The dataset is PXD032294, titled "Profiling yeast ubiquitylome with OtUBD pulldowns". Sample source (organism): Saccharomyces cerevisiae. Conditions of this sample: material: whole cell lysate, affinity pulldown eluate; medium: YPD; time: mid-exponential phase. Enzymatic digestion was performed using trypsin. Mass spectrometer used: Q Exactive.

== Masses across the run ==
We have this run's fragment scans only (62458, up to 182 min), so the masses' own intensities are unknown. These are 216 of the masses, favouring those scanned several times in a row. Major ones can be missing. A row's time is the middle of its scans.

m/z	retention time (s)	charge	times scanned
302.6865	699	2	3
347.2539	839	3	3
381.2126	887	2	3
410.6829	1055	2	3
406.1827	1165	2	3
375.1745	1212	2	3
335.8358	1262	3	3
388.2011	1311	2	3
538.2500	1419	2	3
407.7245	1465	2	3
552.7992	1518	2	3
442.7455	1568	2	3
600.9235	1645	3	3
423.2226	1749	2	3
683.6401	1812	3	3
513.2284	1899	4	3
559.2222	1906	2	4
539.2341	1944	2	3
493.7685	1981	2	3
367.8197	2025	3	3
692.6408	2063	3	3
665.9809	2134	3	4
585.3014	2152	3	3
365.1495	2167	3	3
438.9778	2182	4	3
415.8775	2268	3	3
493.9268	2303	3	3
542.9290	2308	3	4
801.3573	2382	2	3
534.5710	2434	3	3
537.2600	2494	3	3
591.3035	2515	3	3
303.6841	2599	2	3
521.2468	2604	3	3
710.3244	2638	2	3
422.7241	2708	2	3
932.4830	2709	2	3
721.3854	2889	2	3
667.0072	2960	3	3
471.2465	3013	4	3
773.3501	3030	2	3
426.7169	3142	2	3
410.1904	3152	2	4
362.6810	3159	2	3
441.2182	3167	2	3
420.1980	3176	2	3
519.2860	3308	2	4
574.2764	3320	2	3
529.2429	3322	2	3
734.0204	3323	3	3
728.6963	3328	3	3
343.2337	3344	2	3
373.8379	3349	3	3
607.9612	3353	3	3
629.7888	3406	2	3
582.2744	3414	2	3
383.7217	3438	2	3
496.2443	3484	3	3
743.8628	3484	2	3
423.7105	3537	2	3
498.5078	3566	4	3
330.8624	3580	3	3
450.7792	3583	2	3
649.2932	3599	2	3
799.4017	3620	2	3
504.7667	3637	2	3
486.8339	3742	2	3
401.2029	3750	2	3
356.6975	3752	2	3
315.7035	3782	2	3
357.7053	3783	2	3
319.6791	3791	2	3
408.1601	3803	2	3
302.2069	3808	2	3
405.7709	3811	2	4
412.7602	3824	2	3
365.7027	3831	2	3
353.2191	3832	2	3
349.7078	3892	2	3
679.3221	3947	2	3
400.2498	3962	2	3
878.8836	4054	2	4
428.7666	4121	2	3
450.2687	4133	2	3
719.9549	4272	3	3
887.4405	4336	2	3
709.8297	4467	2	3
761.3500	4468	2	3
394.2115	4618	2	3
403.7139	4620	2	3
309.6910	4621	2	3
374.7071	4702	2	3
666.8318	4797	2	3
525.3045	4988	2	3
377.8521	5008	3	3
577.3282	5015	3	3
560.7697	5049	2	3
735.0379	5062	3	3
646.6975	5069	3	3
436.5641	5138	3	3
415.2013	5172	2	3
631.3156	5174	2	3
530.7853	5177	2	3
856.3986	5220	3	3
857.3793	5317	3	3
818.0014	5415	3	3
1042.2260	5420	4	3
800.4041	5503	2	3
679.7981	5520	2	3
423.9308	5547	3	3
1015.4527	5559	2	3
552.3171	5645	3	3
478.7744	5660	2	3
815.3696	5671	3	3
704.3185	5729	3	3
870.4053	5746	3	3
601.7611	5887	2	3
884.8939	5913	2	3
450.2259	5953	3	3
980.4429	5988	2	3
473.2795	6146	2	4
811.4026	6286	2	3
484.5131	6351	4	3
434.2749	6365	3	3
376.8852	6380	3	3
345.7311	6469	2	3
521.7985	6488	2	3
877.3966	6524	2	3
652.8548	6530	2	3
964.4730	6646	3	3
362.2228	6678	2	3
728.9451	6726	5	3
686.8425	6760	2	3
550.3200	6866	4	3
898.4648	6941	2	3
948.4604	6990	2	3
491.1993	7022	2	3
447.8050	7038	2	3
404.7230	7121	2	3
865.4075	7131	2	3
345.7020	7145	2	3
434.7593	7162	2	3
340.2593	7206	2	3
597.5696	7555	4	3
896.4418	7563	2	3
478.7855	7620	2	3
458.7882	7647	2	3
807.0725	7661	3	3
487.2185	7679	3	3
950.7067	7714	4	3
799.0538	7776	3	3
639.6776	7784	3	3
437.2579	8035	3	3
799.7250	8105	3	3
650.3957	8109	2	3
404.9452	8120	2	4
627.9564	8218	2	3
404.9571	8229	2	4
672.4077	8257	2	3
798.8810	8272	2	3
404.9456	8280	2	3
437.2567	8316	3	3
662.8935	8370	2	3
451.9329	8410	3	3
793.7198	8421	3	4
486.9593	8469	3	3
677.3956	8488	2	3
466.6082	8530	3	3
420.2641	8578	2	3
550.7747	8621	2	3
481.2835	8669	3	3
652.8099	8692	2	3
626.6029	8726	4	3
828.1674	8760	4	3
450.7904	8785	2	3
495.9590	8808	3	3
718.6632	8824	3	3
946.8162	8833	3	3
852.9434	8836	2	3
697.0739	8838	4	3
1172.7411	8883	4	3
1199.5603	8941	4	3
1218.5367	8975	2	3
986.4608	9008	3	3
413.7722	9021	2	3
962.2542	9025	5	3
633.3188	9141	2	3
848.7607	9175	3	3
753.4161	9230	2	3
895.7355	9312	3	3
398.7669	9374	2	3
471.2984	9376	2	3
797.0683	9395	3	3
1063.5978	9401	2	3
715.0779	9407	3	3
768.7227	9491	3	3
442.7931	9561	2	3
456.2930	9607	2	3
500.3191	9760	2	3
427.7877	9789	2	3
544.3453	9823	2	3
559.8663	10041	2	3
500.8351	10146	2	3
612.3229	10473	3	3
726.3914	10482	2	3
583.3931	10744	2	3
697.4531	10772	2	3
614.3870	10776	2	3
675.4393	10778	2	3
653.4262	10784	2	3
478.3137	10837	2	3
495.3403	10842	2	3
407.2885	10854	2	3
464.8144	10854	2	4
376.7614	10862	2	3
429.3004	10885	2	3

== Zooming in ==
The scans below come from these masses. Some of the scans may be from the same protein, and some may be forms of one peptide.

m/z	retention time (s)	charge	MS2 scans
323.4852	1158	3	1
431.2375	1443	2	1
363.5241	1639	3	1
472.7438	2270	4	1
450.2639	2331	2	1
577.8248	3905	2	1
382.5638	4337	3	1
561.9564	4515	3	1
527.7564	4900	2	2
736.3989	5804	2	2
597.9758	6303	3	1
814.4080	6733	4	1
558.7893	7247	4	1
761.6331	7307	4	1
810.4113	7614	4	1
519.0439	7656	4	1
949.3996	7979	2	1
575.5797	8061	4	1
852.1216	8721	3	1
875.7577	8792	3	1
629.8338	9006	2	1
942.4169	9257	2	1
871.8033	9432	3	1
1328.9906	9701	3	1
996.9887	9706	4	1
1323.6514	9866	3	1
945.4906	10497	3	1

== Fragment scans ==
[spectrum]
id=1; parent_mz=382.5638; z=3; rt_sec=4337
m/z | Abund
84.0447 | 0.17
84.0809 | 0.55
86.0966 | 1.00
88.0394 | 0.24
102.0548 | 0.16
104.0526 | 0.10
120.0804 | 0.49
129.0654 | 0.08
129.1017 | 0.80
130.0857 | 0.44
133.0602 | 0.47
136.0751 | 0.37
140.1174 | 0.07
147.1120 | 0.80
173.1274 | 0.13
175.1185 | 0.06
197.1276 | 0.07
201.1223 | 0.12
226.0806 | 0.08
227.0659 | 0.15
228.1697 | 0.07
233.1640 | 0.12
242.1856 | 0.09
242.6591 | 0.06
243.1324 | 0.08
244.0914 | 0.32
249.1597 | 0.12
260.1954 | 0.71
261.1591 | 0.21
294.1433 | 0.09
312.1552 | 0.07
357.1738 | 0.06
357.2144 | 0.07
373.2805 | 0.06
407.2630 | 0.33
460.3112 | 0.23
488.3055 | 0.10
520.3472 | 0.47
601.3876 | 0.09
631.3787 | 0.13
Ions assigned: 147.11 y1+, 260.20 y2+, 373.28 y3+, 460.31 y4+, 228.17 b2+, 357.21 b3+, 129.10 y1-H2O+, 130.09 y1-NH3+, 242.19 y2-H2O+, 84.04 imm(E-H2O), 84.08 imm(K-NH3), 86.10 imm(L/I), 102.05 imm(E)
Sequence: VKELSESILK
Assignment confidence: firm

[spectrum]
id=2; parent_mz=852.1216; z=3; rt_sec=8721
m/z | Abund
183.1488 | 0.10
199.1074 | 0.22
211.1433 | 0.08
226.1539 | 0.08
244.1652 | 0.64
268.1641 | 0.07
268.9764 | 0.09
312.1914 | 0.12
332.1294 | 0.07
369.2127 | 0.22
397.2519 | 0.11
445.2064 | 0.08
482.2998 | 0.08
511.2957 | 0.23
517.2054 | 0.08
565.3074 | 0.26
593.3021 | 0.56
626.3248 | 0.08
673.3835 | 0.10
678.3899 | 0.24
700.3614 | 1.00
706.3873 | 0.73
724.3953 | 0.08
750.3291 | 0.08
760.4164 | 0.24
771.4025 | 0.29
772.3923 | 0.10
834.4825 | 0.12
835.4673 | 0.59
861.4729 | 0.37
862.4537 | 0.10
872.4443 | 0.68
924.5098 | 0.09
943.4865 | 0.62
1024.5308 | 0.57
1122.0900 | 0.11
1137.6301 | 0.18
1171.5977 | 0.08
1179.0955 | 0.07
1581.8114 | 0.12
Ions assigned: 244.17 y2+, 673.38 y7+, 760.42 y8+, 861.47 y9+, 1024.53 y10+, 1137.63 y11+, 1581.81 y15+, 1122.09 y21++, 199.11 b2+, 312.19 b3+, 369.21 b4+, 482.30 b5+, 226.15 y2-H2O+, 397.25 y4-NH3+, 700.36 b13-H2O++, 183.15 PL-CO internal, 211.14 PL internal, 268.16 PLG internal, 332.13 PSM[Oxidation] internal
Sequence: TPLGLTDFKPSM[Oxidation]LIYTSGTTGLPK
Assignment confidence: good

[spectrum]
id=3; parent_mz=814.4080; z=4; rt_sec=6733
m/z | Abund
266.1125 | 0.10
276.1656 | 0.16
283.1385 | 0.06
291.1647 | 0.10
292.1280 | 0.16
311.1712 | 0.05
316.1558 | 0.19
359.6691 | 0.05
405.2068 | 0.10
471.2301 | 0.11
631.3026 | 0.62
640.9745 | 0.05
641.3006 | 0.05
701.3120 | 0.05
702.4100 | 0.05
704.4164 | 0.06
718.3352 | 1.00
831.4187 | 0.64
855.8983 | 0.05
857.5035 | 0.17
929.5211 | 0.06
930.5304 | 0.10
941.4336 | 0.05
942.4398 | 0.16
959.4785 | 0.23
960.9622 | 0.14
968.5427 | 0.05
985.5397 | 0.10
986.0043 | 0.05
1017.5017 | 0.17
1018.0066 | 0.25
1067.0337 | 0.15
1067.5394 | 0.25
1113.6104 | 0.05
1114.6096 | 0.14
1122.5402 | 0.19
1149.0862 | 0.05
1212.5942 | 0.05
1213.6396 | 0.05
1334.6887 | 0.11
Ions assigned: 276.17 y2+, 405.21 y3+, 631.30 y5+, 316.16 y5++, 718.34 y6+, 359.67 y6++, 831.42 y7+, 959.48 y8+, 1122.54 y9+, 1334.69 y11+, 283.14 b3+, 941.43 b9+, 855.90 b16++, 960.96 b18++, 640.97 b18+++, 1017.50 b19++, 1067.03 b20++, 1212.59 b22++, 701.31 y6-NH3+, 942.44 y8-NH3+, 1149.09 y20-NH3++, 266.11 b3-NH3+, 292.13 YQ internal, 1018.01 b19++ isotope, 1067.54 b20++ isotope
Sequence: NPAPMHGHVILGSDHM[Oxidation]PILVYQISPEETR
Assignment confidence: good
Next best: NPAPM[Oxidation]HGHVILGSDHMPILVYQISPEETR (speculative)
Positional isomers that this scan does not fully resolve.

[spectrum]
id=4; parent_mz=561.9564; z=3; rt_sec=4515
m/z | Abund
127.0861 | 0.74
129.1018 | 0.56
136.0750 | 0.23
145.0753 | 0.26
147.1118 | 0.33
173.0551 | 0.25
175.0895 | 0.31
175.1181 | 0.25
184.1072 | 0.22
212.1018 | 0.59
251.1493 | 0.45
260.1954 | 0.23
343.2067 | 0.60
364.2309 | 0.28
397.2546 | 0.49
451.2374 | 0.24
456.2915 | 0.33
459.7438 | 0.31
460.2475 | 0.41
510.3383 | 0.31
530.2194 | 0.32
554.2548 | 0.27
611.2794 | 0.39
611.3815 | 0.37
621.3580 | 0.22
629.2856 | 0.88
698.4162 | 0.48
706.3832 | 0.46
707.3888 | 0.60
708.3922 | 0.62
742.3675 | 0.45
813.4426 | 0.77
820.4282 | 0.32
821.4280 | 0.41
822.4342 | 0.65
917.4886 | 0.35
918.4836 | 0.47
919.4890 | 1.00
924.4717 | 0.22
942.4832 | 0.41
Ions assigned: 147.11 y1+, 260.20 y2+, 397.25 y3+, 510.34 y4+, 611.38 y5+, 698.42 y6+, 813.44 y7+, 942.48 y8+, 173.06 b2+, 530.22 b5+, 629.29 b6+, 742.37 b7+, 129.10 y1-H2O+, 924.47 y8-H2O+, 611.28 b6-H2O+, 364.23 IHI internal
Sequence: DGNDKVLEDSTIHIK
Assignment confidence: firm

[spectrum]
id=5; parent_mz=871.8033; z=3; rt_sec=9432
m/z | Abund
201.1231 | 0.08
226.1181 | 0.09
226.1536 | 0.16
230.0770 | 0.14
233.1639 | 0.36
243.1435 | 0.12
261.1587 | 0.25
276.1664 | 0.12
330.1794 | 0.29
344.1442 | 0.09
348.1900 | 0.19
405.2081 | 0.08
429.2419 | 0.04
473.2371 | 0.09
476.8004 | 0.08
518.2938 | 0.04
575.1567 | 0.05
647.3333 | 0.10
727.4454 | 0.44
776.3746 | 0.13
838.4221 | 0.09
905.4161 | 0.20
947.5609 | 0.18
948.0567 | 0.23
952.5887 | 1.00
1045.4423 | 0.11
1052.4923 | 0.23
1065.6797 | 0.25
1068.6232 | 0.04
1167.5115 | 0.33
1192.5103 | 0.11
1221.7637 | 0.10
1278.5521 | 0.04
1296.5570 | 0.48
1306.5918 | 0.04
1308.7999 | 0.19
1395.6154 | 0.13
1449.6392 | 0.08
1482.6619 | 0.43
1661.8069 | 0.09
Ions assigned: 276.17 y2+, 727.45 y6+, 952.59 y8+, 476.80 y8++, 1065.68 y9+, 1221.76 y11+, 1308.80 y12+, 947.56 y17++, 1068.62 y19++, 230.08 b3+, 1045.44 b10+, 1192.51 b11+, 1449.64 b14+, 1661.81 b16+, 575.16 b6-NH3+, 201.12 LS internal, 226.15 KP internal, 233.16 FL-CO internal, 243.14 NK internal, 261.16 FL internal, 330.18 FLS-H2O internal, 348.19 FLS internal, 473.24 PVEF internal, 948.06 y17++ isotope
Sequence: GGDC[Methylthio]VNKPVEFLSGVLPKPLQLTR
Assignment confidence: firm

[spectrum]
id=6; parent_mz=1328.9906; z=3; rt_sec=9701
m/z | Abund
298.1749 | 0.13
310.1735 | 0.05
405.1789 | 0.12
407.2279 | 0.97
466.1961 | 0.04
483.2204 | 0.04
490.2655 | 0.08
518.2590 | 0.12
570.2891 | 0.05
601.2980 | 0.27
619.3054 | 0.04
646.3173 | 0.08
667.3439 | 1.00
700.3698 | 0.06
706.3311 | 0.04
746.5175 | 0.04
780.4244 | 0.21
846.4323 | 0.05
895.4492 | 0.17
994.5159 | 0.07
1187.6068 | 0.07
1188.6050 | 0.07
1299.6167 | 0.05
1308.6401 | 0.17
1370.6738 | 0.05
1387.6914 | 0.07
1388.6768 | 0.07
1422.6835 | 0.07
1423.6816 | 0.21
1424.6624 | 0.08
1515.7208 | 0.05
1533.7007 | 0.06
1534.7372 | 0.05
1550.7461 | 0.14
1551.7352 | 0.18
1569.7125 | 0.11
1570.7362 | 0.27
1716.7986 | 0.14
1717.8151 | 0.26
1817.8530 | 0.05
Ions assigned: 310.17 y2+, 407.23 y3+, 570.29 y4+, 667.34 y5+, 780.42 y6+, 895.45 y7+, 994.52 y8+, 1308.64 y11+, 1423.68 y12+, 1570.74 y13+, 1717.82 y14+, 1299.62 y22++, 405.18 b4+, 518.26 b5+, 646.32 b6+, 846.43 b8+, 1187.61 b11+, 1387.69 b13+, 1550.75 b14+, 1370.67 b13-NH3+, 1533.70 b14-NH3+, 490.27 a5+, 298.17 PVT internal, 619.31 PVTGYT internal, 1188.61 b11+ isotope
Sequence: SLGM[Oxidation]IQSINNIEAYPVTGYTVFFN[Deamidated]GEQVDIPYPYK
Assignment confidence: good

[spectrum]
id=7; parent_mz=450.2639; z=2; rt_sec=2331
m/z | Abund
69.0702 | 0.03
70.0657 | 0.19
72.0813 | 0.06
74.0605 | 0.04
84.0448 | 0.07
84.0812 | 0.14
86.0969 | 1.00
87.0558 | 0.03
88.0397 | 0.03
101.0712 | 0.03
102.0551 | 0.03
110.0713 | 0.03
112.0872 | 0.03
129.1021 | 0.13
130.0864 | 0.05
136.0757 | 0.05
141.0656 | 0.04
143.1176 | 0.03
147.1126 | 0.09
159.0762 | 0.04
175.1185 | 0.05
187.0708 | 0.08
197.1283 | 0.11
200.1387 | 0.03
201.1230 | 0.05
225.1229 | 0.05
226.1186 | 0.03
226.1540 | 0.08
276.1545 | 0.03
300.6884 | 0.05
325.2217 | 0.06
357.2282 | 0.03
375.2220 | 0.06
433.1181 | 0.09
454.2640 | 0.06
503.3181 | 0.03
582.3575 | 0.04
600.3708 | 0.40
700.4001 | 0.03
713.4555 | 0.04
Ions assigned: 147.11 y1+, 276.15 y2+, 375.22 y3+, 503.32 y4+, 600.37 y5+, 300.69 y5++, 713.46 y6+, 357.23 y6++, 187.07 b2+, 129.10 y1-H2O+, 130.09 y1-NH3+, 582.36 y5-H2O+, 159.08 a2+, 226.15 PK internal, 325.22 PKV internal, 454.26 DIPK internal, 70.07 imm(P), 72.08 imm(V), 84.04 imm(E-H2O), 84.08 imm(K-NH3), 86.10 imm(L/I), 88.04 imm(D), 102.06 imm(E)
Sequence: ADIPKVEK
Assignment confidence: firm

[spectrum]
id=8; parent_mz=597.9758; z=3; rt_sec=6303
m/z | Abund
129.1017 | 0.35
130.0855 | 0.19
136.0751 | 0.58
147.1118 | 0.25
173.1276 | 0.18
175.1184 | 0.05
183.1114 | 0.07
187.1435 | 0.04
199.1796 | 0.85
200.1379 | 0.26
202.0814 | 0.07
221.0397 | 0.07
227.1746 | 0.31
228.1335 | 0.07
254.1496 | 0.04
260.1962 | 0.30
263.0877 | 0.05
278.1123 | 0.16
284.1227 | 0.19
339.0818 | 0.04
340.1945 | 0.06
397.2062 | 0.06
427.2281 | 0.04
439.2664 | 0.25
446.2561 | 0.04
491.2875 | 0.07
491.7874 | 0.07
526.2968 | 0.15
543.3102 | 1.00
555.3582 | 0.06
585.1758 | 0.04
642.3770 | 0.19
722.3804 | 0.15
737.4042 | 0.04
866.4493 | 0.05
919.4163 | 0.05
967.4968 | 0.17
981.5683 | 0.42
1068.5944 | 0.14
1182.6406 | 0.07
Ions assigned: 147.11 y1+, 260.20 y2+, 446.26 y4+, 543.31 y5+, 642.38 y6+, 981.57 y8+, 491.29 y8++, 1068.59 y9+, 1182.64 y10+, 227.17 b2+, 129.10 y1-H2O+, 130.09 y1-NH3+, 199.18 a2+, 202.08 NS internal, 221.04 C[Methylthio]A internal, 263.09 LC[Methylthio] internal, 278.11 YN internal, 284.12 PAD internal, 340.19 PK[GG] internal, 397.21 PADI internal, 427.23 SPK[GG] internal, 439.27 PK[GG]V internal, 526.30 SPK[GG]V internal, 722.38 PK[GG]VPAD internal, 136.08 imm(Y), 491.79 y8++ isotope
Sequence: ILC[Methylthio]AYNSPK[GG]VPADIK
Assignment confidence: good

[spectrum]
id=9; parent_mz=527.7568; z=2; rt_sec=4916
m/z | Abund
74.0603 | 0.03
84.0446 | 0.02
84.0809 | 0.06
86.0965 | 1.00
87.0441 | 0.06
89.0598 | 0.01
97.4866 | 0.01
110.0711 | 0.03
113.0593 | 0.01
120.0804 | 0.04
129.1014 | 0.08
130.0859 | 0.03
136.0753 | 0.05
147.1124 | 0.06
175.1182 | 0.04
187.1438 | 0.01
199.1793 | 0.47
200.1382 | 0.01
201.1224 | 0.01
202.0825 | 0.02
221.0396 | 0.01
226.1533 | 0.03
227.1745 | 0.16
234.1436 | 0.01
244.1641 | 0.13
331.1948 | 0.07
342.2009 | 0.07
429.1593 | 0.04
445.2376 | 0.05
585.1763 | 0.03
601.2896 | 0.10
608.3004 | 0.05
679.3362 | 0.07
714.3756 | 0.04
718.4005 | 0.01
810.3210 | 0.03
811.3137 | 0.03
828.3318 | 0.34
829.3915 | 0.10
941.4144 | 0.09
Compared with scan 8, the neutral mass is about 737.41 Da lighter. The peaks in common include scan 8's b2+ and y1+. Shifted by that mass: scan 8's y8+ to 244.16 (y2+ here), y9+ to 331.19 (y3+ here), y10+ to 445.24 (y4+ here).
Ions assigned: 147.11 y1+, 244.16 y2+, 331.19 y3+, 445.24 y4+, 608.30 y5+, 679.34 y6+, 828.33 y7+, 941.41 y8+, 227.17 b2+, 129.10 y1-H2O+, 130.09 y1-NH3+, 226.15 y2-H2O+, 810.32 y7-H2O+, 811.31 y7-NH3+, 199.18 a2+, 202.08 NS internal, 221.04 C[Methylthio]A internal, 84.08 imm(K-NH3), 86.10 imm(L/I), 136.08 imm(Y)
Sequence: ILC[Methylthio]AYNSPK
Assignment confidence: firm

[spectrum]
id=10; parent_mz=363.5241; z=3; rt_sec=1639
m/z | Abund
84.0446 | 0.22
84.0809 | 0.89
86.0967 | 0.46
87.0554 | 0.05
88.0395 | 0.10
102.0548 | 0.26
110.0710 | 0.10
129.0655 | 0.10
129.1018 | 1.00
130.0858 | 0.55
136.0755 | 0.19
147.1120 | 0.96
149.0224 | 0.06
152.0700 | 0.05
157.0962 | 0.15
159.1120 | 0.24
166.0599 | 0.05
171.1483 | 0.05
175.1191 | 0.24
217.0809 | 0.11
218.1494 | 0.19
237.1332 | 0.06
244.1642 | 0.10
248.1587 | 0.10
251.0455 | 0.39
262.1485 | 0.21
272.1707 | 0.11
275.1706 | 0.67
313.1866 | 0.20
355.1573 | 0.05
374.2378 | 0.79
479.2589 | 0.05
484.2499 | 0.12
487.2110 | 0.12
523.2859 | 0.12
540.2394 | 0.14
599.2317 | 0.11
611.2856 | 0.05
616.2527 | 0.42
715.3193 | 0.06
Ions assigned: 147.11 y1+, 218.15 y2+, 275.17 y3+, 374.24 y4+, 487.21 b4+, 616.25 b5+, 715.32 b6+, 129.10 y1-H2O+, 130.09 y1-NH3+, 355.16 b3-H2O+, 599.23 b5-NH3+, 88.04 a1+, 217.08 a2+, 129.07 GA internal, 157.10 VG internal, 84.04 imm(E-H2O), 84.08 imm(K-NH3), 87.06 imm(N), 102.05 imm(E)
Sequence: DEKNEVVGAK
Assignment confidence: firm

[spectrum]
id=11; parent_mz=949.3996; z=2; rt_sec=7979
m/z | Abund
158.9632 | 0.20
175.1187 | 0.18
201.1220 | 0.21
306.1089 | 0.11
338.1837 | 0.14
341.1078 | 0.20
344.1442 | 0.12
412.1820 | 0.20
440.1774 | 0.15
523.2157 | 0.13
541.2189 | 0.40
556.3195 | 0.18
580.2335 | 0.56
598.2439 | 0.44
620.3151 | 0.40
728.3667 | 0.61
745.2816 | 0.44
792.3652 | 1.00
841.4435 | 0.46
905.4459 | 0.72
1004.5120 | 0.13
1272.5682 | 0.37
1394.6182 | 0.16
Ions assigned: 175.12 y1+, 620.32 y5+, 792.37 y7+, 905.45 y8+, 1004.51 y9+, 341.11 b3+, 440.18 b4+, 541.22 b5+, 598.24 b6+, 745.28 b7+, 556.32 y5-CH4SO+, 728.37 y7-CH4SO+, 841.44 y8-CH4SO+, 1394.62 y13-CH4SO+, 523.22 b5-H2O+, 580.23 b6-H2O+, 412.18 a4+, 201.12 VT internal, 306.11 TGM[Oxidation] internal
Sequence: [Gln->pyro-Glu]-QNDVTGM[Oxidation]C[Methylthio]VIGDALNM[Oxidation]R
Assignment confidence: firm

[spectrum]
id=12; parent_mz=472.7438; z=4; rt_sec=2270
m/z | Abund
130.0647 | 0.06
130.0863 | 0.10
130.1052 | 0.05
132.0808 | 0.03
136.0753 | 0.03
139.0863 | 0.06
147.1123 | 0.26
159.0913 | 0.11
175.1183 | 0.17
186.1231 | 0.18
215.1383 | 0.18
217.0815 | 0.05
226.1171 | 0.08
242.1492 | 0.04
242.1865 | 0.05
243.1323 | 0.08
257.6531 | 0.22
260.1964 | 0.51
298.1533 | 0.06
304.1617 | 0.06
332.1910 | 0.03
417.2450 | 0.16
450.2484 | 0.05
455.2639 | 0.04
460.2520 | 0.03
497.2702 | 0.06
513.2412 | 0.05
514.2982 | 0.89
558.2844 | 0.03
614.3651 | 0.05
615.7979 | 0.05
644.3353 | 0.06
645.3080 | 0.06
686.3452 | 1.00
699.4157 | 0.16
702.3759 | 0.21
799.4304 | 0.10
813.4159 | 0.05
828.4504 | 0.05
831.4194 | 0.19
Ions assigned: 175.12 y1+, 304.16 y2+, 417.25 y3+, 514.30 y4+, 257.65 y4++, 699.42 y6+, 828.45 y7+, 450.25 y8++, 558.28 y10++, 615.80 y11++, 497.27 y4-NH3+, 298.15 b2-NH3+, 513.24 b4-NH3+, 159.09 imm(W)
Sequence: KWTNKDTDAEGKPLER
Assignment confidence: firm

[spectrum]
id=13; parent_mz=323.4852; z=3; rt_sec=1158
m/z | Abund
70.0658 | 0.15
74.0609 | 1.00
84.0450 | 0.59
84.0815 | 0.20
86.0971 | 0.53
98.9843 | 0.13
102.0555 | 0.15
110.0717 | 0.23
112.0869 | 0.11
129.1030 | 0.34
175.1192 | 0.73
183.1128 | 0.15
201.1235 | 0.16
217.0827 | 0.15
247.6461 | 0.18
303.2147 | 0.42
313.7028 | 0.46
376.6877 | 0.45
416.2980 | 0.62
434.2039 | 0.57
Ions assigned: 175.12 y1+, 247.65 y3++, 376.69 y5++, 434.20 y6++, 217.08 b2+, 74.06 a1+, 84.05 imm(E-H2O), 102.06 imm(E), 112.09 imm(R-NH3)
Sequence: TDEEYRR
Assignment confidence: firm

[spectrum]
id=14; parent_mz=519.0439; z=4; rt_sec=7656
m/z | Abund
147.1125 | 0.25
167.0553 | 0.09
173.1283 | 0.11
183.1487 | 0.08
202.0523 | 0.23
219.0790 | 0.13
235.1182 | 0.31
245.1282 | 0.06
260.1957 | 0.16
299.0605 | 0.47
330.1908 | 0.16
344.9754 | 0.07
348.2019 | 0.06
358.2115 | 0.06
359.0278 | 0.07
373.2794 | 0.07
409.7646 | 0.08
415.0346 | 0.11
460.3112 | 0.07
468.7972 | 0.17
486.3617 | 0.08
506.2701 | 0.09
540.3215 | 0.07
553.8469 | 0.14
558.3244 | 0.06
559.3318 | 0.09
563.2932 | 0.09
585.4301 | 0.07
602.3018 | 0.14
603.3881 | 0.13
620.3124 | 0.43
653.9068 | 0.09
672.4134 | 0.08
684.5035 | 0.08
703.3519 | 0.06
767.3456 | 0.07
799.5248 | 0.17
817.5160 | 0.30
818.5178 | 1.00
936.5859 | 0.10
Ions assigned: 147.11 y1+, 260.20 y2+, 373.28 y3+, 486.36 y4+, 585.43 y5+, 684.50 y6+, 799.52 y7+, 936.59 y8+, 468.80 y8++, 553.85 y10++, 603.39 y11++, 653.91 y12++, 235.12 b2+, 348.20 b3+, 506.27 b5+, 563.29 b6+, 620.31 b7+, 767.35 b8+, 330.19 b3-H2O+, 602.30 b7-H2O+, 703.35 b8-CH4SO+
Sequence: HPLTGGGM[Oxidation]TVGLHDVVLLIK
Assignment confidence: firm

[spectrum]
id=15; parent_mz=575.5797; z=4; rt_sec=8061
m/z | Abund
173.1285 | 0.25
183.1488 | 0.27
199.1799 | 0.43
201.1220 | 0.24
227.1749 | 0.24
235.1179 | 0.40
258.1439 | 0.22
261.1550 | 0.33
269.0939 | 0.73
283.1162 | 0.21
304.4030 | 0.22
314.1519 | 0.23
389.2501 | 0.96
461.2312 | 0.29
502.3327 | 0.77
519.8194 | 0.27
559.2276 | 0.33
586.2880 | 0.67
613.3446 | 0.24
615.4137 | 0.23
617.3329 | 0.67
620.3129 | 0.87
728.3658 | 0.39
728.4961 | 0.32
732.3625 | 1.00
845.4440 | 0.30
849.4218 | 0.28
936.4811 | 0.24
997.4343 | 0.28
Ions assigned: 389.25 y2+, 502.33 y3+, 615.41 y4+, 728.50 y5+, 235.12 b2+, 620.31 b7+, 258.14 TVG internal
Sequence: HPLTGGGMTVGLHDVVLLIK[GG]K
Assignment confidence: speculative

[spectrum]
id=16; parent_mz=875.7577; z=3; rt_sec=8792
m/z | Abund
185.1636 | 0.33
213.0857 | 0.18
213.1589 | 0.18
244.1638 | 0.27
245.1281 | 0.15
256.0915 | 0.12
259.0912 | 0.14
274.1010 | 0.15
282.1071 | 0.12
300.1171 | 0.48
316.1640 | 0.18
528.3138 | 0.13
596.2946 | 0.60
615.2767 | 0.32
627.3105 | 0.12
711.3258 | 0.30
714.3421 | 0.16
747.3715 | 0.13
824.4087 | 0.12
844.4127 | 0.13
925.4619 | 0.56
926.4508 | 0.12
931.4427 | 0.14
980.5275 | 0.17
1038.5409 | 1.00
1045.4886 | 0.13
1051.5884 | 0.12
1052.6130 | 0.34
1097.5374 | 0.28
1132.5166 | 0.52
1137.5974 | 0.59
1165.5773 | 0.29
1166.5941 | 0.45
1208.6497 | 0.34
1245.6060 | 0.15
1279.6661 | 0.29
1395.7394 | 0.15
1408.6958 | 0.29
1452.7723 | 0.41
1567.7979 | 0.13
Ions assigned: 596.29 y5+, 844.41 y7+, 931.44 y8+, 1045.49 y9+, 1132.52 y10+, 1245.61 y11+, 747.37 b7+
Sequence: GVTNFEVGDQVAYISNSTFAQYSK
Assignment confidence: good

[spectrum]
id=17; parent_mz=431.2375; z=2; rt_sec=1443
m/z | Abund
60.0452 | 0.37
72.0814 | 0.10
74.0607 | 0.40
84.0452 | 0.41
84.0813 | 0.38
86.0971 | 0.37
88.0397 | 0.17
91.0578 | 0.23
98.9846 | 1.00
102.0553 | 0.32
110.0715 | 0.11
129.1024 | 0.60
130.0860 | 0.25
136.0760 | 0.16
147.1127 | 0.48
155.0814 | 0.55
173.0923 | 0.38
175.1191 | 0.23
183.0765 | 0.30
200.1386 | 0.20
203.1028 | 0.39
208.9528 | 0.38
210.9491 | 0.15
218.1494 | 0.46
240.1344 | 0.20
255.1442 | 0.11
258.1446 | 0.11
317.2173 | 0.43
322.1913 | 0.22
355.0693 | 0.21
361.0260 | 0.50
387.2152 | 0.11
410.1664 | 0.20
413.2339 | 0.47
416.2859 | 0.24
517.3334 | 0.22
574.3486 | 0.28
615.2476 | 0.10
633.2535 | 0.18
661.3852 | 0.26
Ions assigned: 147.11 y1+, 218.15 y2+, 317.22 y3+, 416.29 y4+, 517.33 y5+, 574.35 y6+, 661.39 y7+, 129.10 y1-H2O+, 130.09 y1-NH3+, 200.14 y2-H2O+, 322.19 y7-H2O++, 183.08 b2-H2O+, 102.06 a1+, 173.09 a2+, 240.13 GTV-H2O internal, 258.14 GTV internal, 60.05 imm(S), 72.08 imm(V), 74.06 imm(T), 84.05 imm(E-H2O), 84.08 imm(K-NH3)
Sequence: EASGTVVAK
Assignment confidence: firm

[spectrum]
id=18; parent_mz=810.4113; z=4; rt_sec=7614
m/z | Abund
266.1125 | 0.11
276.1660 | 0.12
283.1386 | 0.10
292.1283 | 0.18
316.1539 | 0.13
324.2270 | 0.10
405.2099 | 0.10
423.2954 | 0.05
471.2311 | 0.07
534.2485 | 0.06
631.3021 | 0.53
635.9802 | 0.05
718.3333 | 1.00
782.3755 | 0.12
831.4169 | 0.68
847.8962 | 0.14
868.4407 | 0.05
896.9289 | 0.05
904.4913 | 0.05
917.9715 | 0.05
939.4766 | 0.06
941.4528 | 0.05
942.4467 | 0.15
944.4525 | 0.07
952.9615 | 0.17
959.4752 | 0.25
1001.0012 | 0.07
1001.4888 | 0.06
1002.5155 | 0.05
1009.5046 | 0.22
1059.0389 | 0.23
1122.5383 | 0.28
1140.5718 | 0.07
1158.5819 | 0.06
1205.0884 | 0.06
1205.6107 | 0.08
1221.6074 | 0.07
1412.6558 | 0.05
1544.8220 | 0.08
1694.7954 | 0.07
Against scan 3, the neutral mass is about 15.99 Da lighter. Recurring here: scan 3's y2+, y3+, y5+, y5++, y6+, y7+, y8+ and y9+. Moved by the same mass, divided by the ion's charge: that scan's b16++ to 847.90, b18++ to 952.96, b19++ to 1009.50, b20++ to 1059.04.
Ions assigned: 276.17 y2+, 405.21 y3+, 534.25 y4+, 631.30 y5+, 316.15 y5++, 718.33 y6+, 831.42 y7+, 959.48 y8+, 1122.54 y9+, 1221.61 y10+, 1544.82 y13+, 283.14 b3+, 782.38 b15++, 1694.80 b16+, 847.90 b16++, 952.96 b18++, 1009.50 b19++, 1059.04 b20++, 1140.57 b21++, 942.45 y8-NH3+, 266.11 b3-NH3+, 944.45 b18-NH3++, 1001.00 b19-NH3++, 292.13 YQ internal, 324.23 PIL internal, 423.30 PILV internal
Sequence: NPAPMHGHVILGSDHMPILVYQISPEETR
Assignment confidence: firm

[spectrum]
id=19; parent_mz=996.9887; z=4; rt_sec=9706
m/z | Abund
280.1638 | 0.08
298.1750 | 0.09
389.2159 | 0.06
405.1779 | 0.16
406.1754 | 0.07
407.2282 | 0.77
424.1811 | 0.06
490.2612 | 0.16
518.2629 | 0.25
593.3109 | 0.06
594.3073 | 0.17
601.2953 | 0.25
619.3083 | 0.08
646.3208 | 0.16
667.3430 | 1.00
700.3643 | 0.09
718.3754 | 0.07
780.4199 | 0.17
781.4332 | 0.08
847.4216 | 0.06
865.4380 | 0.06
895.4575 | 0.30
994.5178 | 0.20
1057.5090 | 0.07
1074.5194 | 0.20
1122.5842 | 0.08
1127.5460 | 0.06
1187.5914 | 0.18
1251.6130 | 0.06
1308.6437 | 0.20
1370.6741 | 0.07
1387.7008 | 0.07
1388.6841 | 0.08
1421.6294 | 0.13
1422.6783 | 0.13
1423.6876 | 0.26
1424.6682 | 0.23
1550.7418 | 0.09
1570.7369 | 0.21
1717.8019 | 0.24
The same neutral mass as scan 6, at another charge and at about the same time. Shared peaks include that scan's y5+, y6+, y7+, y8+, y11+, y12+, y13+ and y14+.
Ions assigned: 407.23 y3+, 667.34 y5+, 780.42 y6+, 895.46 y7+, 994.52 y8+, 1122.58 y9+, 1251.61 y10+, 1308.64 y11+, 1423.69 y12+, 1570.74 y13+, 1717.80 y14+, 405.18 b4+, 518.26 b5+, 646.32 b6+, 1074.52 b10+, 1187.59 b11+, 1387.70 b13+, 1550.74 b14+, 389.22 y3-H2O+, 1057.51 b10-NH3+, 1370.67 b13-NH3+, 280.16 PVT-H2O internal, 298.18 PVT internal, 619.31 PVTGYT internal
Sequence: SLGM[Oxidation]IQSINNIEAYPVTGYTVFFN[Deamidated]GEQVDIPYPYK
Assignment confidence: good

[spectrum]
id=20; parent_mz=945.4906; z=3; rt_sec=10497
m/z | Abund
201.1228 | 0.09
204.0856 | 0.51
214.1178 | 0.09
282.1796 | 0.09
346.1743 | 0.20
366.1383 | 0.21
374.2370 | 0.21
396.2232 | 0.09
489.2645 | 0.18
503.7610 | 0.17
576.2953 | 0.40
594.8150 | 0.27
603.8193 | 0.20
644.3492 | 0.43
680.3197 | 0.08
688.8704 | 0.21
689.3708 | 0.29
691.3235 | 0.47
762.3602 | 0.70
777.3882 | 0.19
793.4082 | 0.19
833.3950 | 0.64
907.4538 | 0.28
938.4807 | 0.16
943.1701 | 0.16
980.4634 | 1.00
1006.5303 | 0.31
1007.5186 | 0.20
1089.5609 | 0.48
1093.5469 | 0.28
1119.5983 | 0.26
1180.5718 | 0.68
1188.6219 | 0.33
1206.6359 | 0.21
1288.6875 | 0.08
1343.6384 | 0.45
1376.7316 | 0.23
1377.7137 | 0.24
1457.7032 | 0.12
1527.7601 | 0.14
Ions assigned: 374.24 y3+, 489.26 y4+, 576.30 y5+, 691.32 y6+, 762.36 y7+, 833.40 y8+, 980.46 y9+, 1093.55 y10+, 1180.57 y11+, 1343.64 y12+, 1527.76 y14+, 680.32 b6+, 793.41 b7+, 907.45 b8+, 503.76 b9++, 1119.60 b10+, 1206.64 b11+, 603.82 b11++, 1376.73 b13+, 688.87 b13++, 1188.62 b11-H2O+, 594.82 b11-H2O++, 644.35 b12-H2O++, 201.12 LS internal, 214.12 NV internal, 689.37 b13++ isotope
Sequence: KSYDSVINVLSVALYSLFAADSDNLK as its M+2 isotope
Assignment confidence: firm

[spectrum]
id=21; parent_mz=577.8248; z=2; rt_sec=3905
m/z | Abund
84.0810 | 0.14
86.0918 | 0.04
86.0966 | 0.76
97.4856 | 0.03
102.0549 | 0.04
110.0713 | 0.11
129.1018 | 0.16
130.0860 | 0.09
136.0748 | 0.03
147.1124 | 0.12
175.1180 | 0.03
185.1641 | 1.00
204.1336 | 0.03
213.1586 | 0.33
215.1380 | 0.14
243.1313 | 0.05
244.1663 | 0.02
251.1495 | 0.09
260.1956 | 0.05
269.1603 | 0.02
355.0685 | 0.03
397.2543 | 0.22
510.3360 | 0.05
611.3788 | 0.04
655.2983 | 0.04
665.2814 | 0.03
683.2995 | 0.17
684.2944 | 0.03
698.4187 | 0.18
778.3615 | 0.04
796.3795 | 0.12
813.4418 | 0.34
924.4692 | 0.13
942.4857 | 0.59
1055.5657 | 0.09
Compared with scan 4, the neutral mass is about 529.21 Da lighter. Shared peaks include scan 4's y1+, y2+, y3+, y4+, y5+, y6+, y7+ and y8+. Moved by the same mass: scan 4's b7+ to 213.16 (b2+ here).
Ions assigned: 147.11 y1+, 260.20 y2+, 397.25 y3+, 510.34 y4+, 611.38 y5+, 698.42 y6+, 813.44 y7+, 942.49 y8+, 1055.57 y9+, 213.16 b2+, 129.10 y1-H2O+, 130.09 y1-NH3+, 924.47 y8-H2O+, 185.16 a2+, 215.14 TI internal, 243.13 LE internal, 251.15 IH internal, 84.08 imm(K-NH3), 86.10 imm(L/I), 102.05 imm(E), 110.07 imm(H)
Sequence: VLEDSTIHIK
Assignment confidence: firm

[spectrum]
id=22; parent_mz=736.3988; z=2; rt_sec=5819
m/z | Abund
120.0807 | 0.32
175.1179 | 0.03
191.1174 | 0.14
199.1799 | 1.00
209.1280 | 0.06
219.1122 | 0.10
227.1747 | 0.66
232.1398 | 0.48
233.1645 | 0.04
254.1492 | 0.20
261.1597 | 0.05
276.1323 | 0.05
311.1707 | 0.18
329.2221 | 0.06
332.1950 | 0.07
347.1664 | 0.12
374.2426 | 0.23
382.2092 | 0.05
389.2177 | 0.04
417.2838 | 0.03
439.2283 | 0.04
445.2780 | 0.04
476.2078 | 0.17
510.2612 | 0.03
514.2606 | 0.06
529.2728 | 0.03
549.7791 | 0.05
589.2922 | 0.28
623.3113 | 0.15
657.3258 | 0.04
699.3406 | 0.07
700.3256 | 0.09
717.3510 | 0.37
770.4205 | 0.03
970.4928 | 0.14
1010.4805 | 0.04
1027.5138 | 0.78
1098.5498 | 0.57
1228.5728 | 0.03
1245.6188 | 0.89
Ions assigned: none made
Sequence: unidentified

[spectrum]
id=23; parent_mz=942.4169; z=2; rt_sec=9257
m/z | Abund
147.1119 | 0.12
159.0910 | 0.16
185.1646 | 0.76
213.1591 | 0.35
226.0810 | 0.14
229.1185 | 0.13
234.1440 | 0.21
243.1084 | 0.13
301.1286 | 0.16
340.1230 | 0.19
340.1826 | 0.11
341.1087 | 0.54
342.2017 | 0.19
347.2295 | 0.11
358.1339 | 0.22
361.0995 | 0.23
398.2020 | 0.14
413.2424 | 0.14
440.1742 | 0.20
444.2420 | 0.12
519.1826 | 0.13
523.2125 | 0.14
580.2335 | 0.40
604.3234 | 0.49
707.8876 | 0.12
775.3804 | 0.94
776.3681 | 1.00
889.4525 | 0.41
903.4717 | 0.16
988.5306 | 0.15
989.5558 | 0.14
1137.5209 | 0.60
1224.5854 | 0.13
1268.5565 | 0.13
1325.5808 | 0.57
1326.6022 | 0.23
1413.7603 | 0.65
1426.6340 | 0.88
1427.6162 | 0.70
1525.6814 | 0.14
Ions assigned: 604.32 y5+, 776.37 y7+, 889.45 y8+, 988.53 y9+, 1137.52 y10+, 1268.56 y11+, 1325.58 y12+, 1426.63 y13+, 1525.68 y14+, 243.11 b2+, 358.13 b3+, 226.08 b2-NH3+, 340.12 b3-H2O+, 341.11 b3-NH3+, 440.17 b4-NH3+, 185.16 VI-CO internal, 213.16 VI internal
Sequence: QNDVTGMC[Methylthio]VIGDALNMR as its M+1 isotope
Assignment confidence: firm

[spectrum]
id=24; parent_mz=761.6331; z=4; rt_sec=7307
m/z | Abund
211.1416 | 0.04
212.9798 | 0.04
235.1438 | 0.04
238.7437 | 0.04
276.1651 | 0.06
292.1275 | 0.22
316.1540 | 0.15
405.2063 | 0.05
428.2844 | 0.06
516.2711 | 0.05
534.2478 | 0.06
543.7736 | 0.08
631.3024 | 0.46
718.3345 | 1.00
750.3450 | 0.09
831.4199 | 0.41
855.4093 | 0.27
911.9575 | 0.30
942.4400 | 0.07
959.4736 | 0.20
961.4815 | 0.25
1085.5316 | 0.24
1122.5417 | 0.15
Ions assigned: 276.17 y2+, 405.21 y3+, 534.25 y4+, 631.30 y5+, 316.15 y5++, 718.33 y6+, 831.42 y7+, 959.47 y8+, 1122.54 y9+, 750.35 b14++, 855.41 b16++, 911.96 b17++, 961.48 b18++, 942.44 y8-NH3+, 211.14 PI internal, 292.13 YQ internal
Sequence: APM[Oxidation]HGHVILGSDHMPILVYQISPEETR
Assignment confidence: tentative
Next best: APMHGHVILGSDHM[Oxidation]PILVYQISPEETR (tentative)
Positional isomers that this scan does not fully resolve.

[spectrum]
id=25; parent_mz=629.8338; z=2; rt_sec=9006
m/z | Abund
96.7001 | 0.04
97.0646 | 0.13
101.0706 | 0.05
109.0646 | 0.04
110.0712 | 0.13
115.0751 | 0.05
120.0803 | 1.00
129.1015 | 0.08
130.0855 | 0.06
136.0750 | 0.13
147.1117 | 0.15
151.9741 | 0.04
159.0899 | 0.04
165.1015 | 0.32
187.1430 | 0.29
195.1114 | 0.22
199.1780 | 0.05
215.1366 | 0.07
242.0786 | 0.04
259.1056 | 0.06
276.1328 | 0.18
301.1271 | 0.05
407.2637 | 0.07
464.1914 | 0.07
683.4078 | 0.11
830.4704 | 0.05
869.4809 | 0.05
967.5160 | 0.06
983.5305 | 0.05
Ions assigned: 147.11 y1+, 407.26 y3+, 683.41 y5+, 869.48 y6+, 983.53 y7+, 276.13 b2+, 129.10 y1-H2O+, 130.09 y1-NH3+, 259.11 b2-NH3+, 301.13 NW internal, 464.19 NWY internal, 101.07 imm(Q), 120.08 imm(F), 136.08 imm(Y), 159.09 imm(W)
Sequence: FQNWYLFIK
Assignment confidence: firm

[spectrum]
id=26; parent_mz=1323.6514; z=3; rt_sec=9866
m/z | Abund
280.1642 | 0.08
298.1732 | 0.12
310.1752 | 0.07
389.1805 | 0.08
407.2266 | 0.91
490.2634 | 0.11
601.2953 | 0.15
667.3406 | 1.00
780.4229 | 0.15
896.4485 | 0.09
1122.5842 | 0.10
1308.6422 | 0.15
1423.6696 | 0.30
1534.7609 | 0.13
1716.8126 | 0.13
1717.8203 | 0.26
Relative to scan 19, this peptide measures about 15.99 Da lighter. Recurring here: scan 19's y3+, y5+, y6+, y9+, y11+, y12+ and y14+. Moved by the same mass: scan 19's b4+ to 389.18, b14+ to 1534.76.
Ions assigned: 310.18 y2+, 407.23 y3+, 667.34 y5+, 780.42 y6+, 1122.58 y9+, 1308.64 y11+, 1423.67 y12+, 1717.82 y14+, 389.18 b4+, 1534.76 b14+, 280.16 PVT-H2O internal, 298.17 PVT internal
Sequence: SLGMIQSINNIEAYPVTGYTVFFN[Deamidated]GEQVDIPYPYK
Assignment confidence: good

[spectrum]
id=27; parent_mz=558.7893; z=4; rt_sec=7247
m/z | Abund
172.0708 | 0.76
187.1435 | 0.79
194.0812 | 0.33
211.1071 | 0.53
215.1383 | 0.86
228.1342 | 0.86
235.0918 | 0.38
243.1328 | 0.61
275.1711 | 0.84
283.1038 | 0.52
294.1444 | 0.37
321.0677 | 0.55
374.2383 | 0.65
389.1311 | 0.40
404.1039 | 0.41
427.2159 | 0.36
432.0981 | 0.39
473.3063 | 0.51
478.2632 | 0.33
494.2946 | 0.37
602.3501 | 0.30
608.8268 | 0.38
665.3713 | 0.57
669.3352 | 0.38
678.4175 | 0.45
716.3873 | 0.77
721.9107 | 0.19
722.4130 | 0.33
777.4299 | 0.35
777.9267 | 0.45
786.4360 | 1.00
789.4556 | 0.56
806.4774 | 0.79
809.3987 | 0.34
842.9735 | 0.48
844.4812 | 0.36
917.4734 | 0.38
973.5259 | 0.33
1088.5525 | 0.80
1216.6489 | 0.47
Ions assigned: 275.17 y3+, 374.24 y4+, 473.31 y5+, 602.35 y6+, 716.39 y7+, 844.48 y8+, 973.53 y9+, 1088.55 y10+, 1216.65 y11+, 608.83 y11++, 665.37 y12++, 721.91 y13++, 786.44 y14++, 842.97 y15++, 917.47 y16++, 228.13 b2+, 478.26 y9-H2O++, 777.43 y14-H2O++, 777.93 y14-NH3++, 211.11 b2-NH3+, 172.07 GN internal, 215.14 IE-CO internal, 243.13 IE internal, 321.07 GNC[Methylthio] internal, 722.41 y13++ isotope
Sequence: VQGNC[Methylthio]IEILKDEKNEVVGAK
Assignment confidence: firm

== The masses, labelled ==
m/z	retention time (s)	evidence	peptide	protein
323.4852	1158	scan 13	TDEEYRR	GCN20
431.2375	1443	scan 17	EASGTVVAK	ZTA1
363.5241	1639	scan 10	DEKNEVVGAK	ERG1
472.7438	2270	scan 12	KWTNKDTDAEGKPLER	EFT1
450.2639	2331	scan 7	ADIPKVEK	ERG1
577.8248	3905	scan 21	VLEDSTIHIK	ERG1
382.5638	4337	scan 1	VKELSESILK	GCN20
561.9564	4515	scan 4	DGNDKVLEDSTIHIK	ERG1
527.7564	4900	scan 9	ILC[Methylthio]AYNSPK	ERG1
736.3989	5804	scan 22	unlabelled	-
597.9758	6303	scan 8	ILC[Methylthio]AYNSPK[GG]VPADIK	ERG1
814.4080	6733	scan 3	NPAPMHGHVILGSDHM[Oxidation]PILVYQISPEETR (site uncertain)	ERG1
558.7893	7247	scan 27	VQGNC[Methylthio]IEILKDEKNEVVGAK	ERG1
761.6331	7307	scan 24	APM[Oxidation]HGHVILGSDHMPILVYQISPEETR (site uncertain)	ERG1
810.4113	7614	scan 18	NPAPMHGHVILGSDHMPILVYQISPEETR	ERG1
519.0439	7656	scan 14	HPLTGGGM[Oxidation]TVGLHDVVLLIK	ERG1
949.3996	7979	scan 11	[Gln->pyro-Glu]-QNDVTGM[Oxidation]C[Methylthio]VIGDALNM[Oxidation]R	ERG1
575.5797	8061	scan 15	HPLTGGGMTVGLHDVVLLIK[GG]K (only a guess)	ERG1, if the peptide is right
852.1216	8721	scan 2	TPLGLTDFKPSM[Oxidation]LIYTSGTTGLPK	FAT1
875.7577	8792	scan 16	GVTNFEVGDQVAYISNSTFAQYSK	ZTA1
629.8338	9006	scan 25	FQNWYLFIK	FAT1
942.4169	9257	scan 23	QNDVTGMC[Methylthio]VIGDALNMR as its M+1 isotope	ERG1
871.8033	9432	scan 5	GGDC[Methylthio]VNKPVEFLSGVLPKPLQLTR	ERG1
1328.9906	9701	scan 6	SLGM[Oxidation]IQSINNIEAYPVTGYTVFFN[Deamidated]GEQVDIPYPYK	ERG1
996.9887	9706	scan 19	SLGM[Oxidation]IQSINNIEAYPVTGYTVFFN[Deamidated]GEQVDIPYPYK	ERG1
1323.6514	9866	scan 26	SLGMIQSINNIEAYPVTGYTVFFN[Deamidated]GEQVDIPYPYK	ERG1
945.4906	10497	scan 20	KSYDSVINVLSVALYSLFAADSDNLK as its M+2 isotope	ERG1

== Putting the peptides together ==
- Scans 1 and 13: 2 peptides of Protein GCN20 (GCN20, P43535). These scans cover residues 66-75 and 626-632 of its 752 residues.
- Scans 2 and 25: 2 peptides of Very long-chain fatty acid transport protein (FAT1, P38225). These scans cover residues 76-84 and 242-265 of its 669 residues.
- Scans 3, 4, 5, 6, 7, 8, 9, 10, 11, 14, 18, 19, 20, 21, 23, 24, 26 and 27: 14 peptides of Squalene epoxidase ERG1 (ERG1, P32476). These scans cover residues 72-114, 121-135, 170-189, 241-284, 324-360, 385-410 and 423-446 of its 496 residues. Scan 15 may belong here too.
- Scans 16 and 17: 2 peptides of Probable quinone oxidoreductase (ZTA1, P38230). These scans cover residues 70-78 and 81-104 of its 334 residues.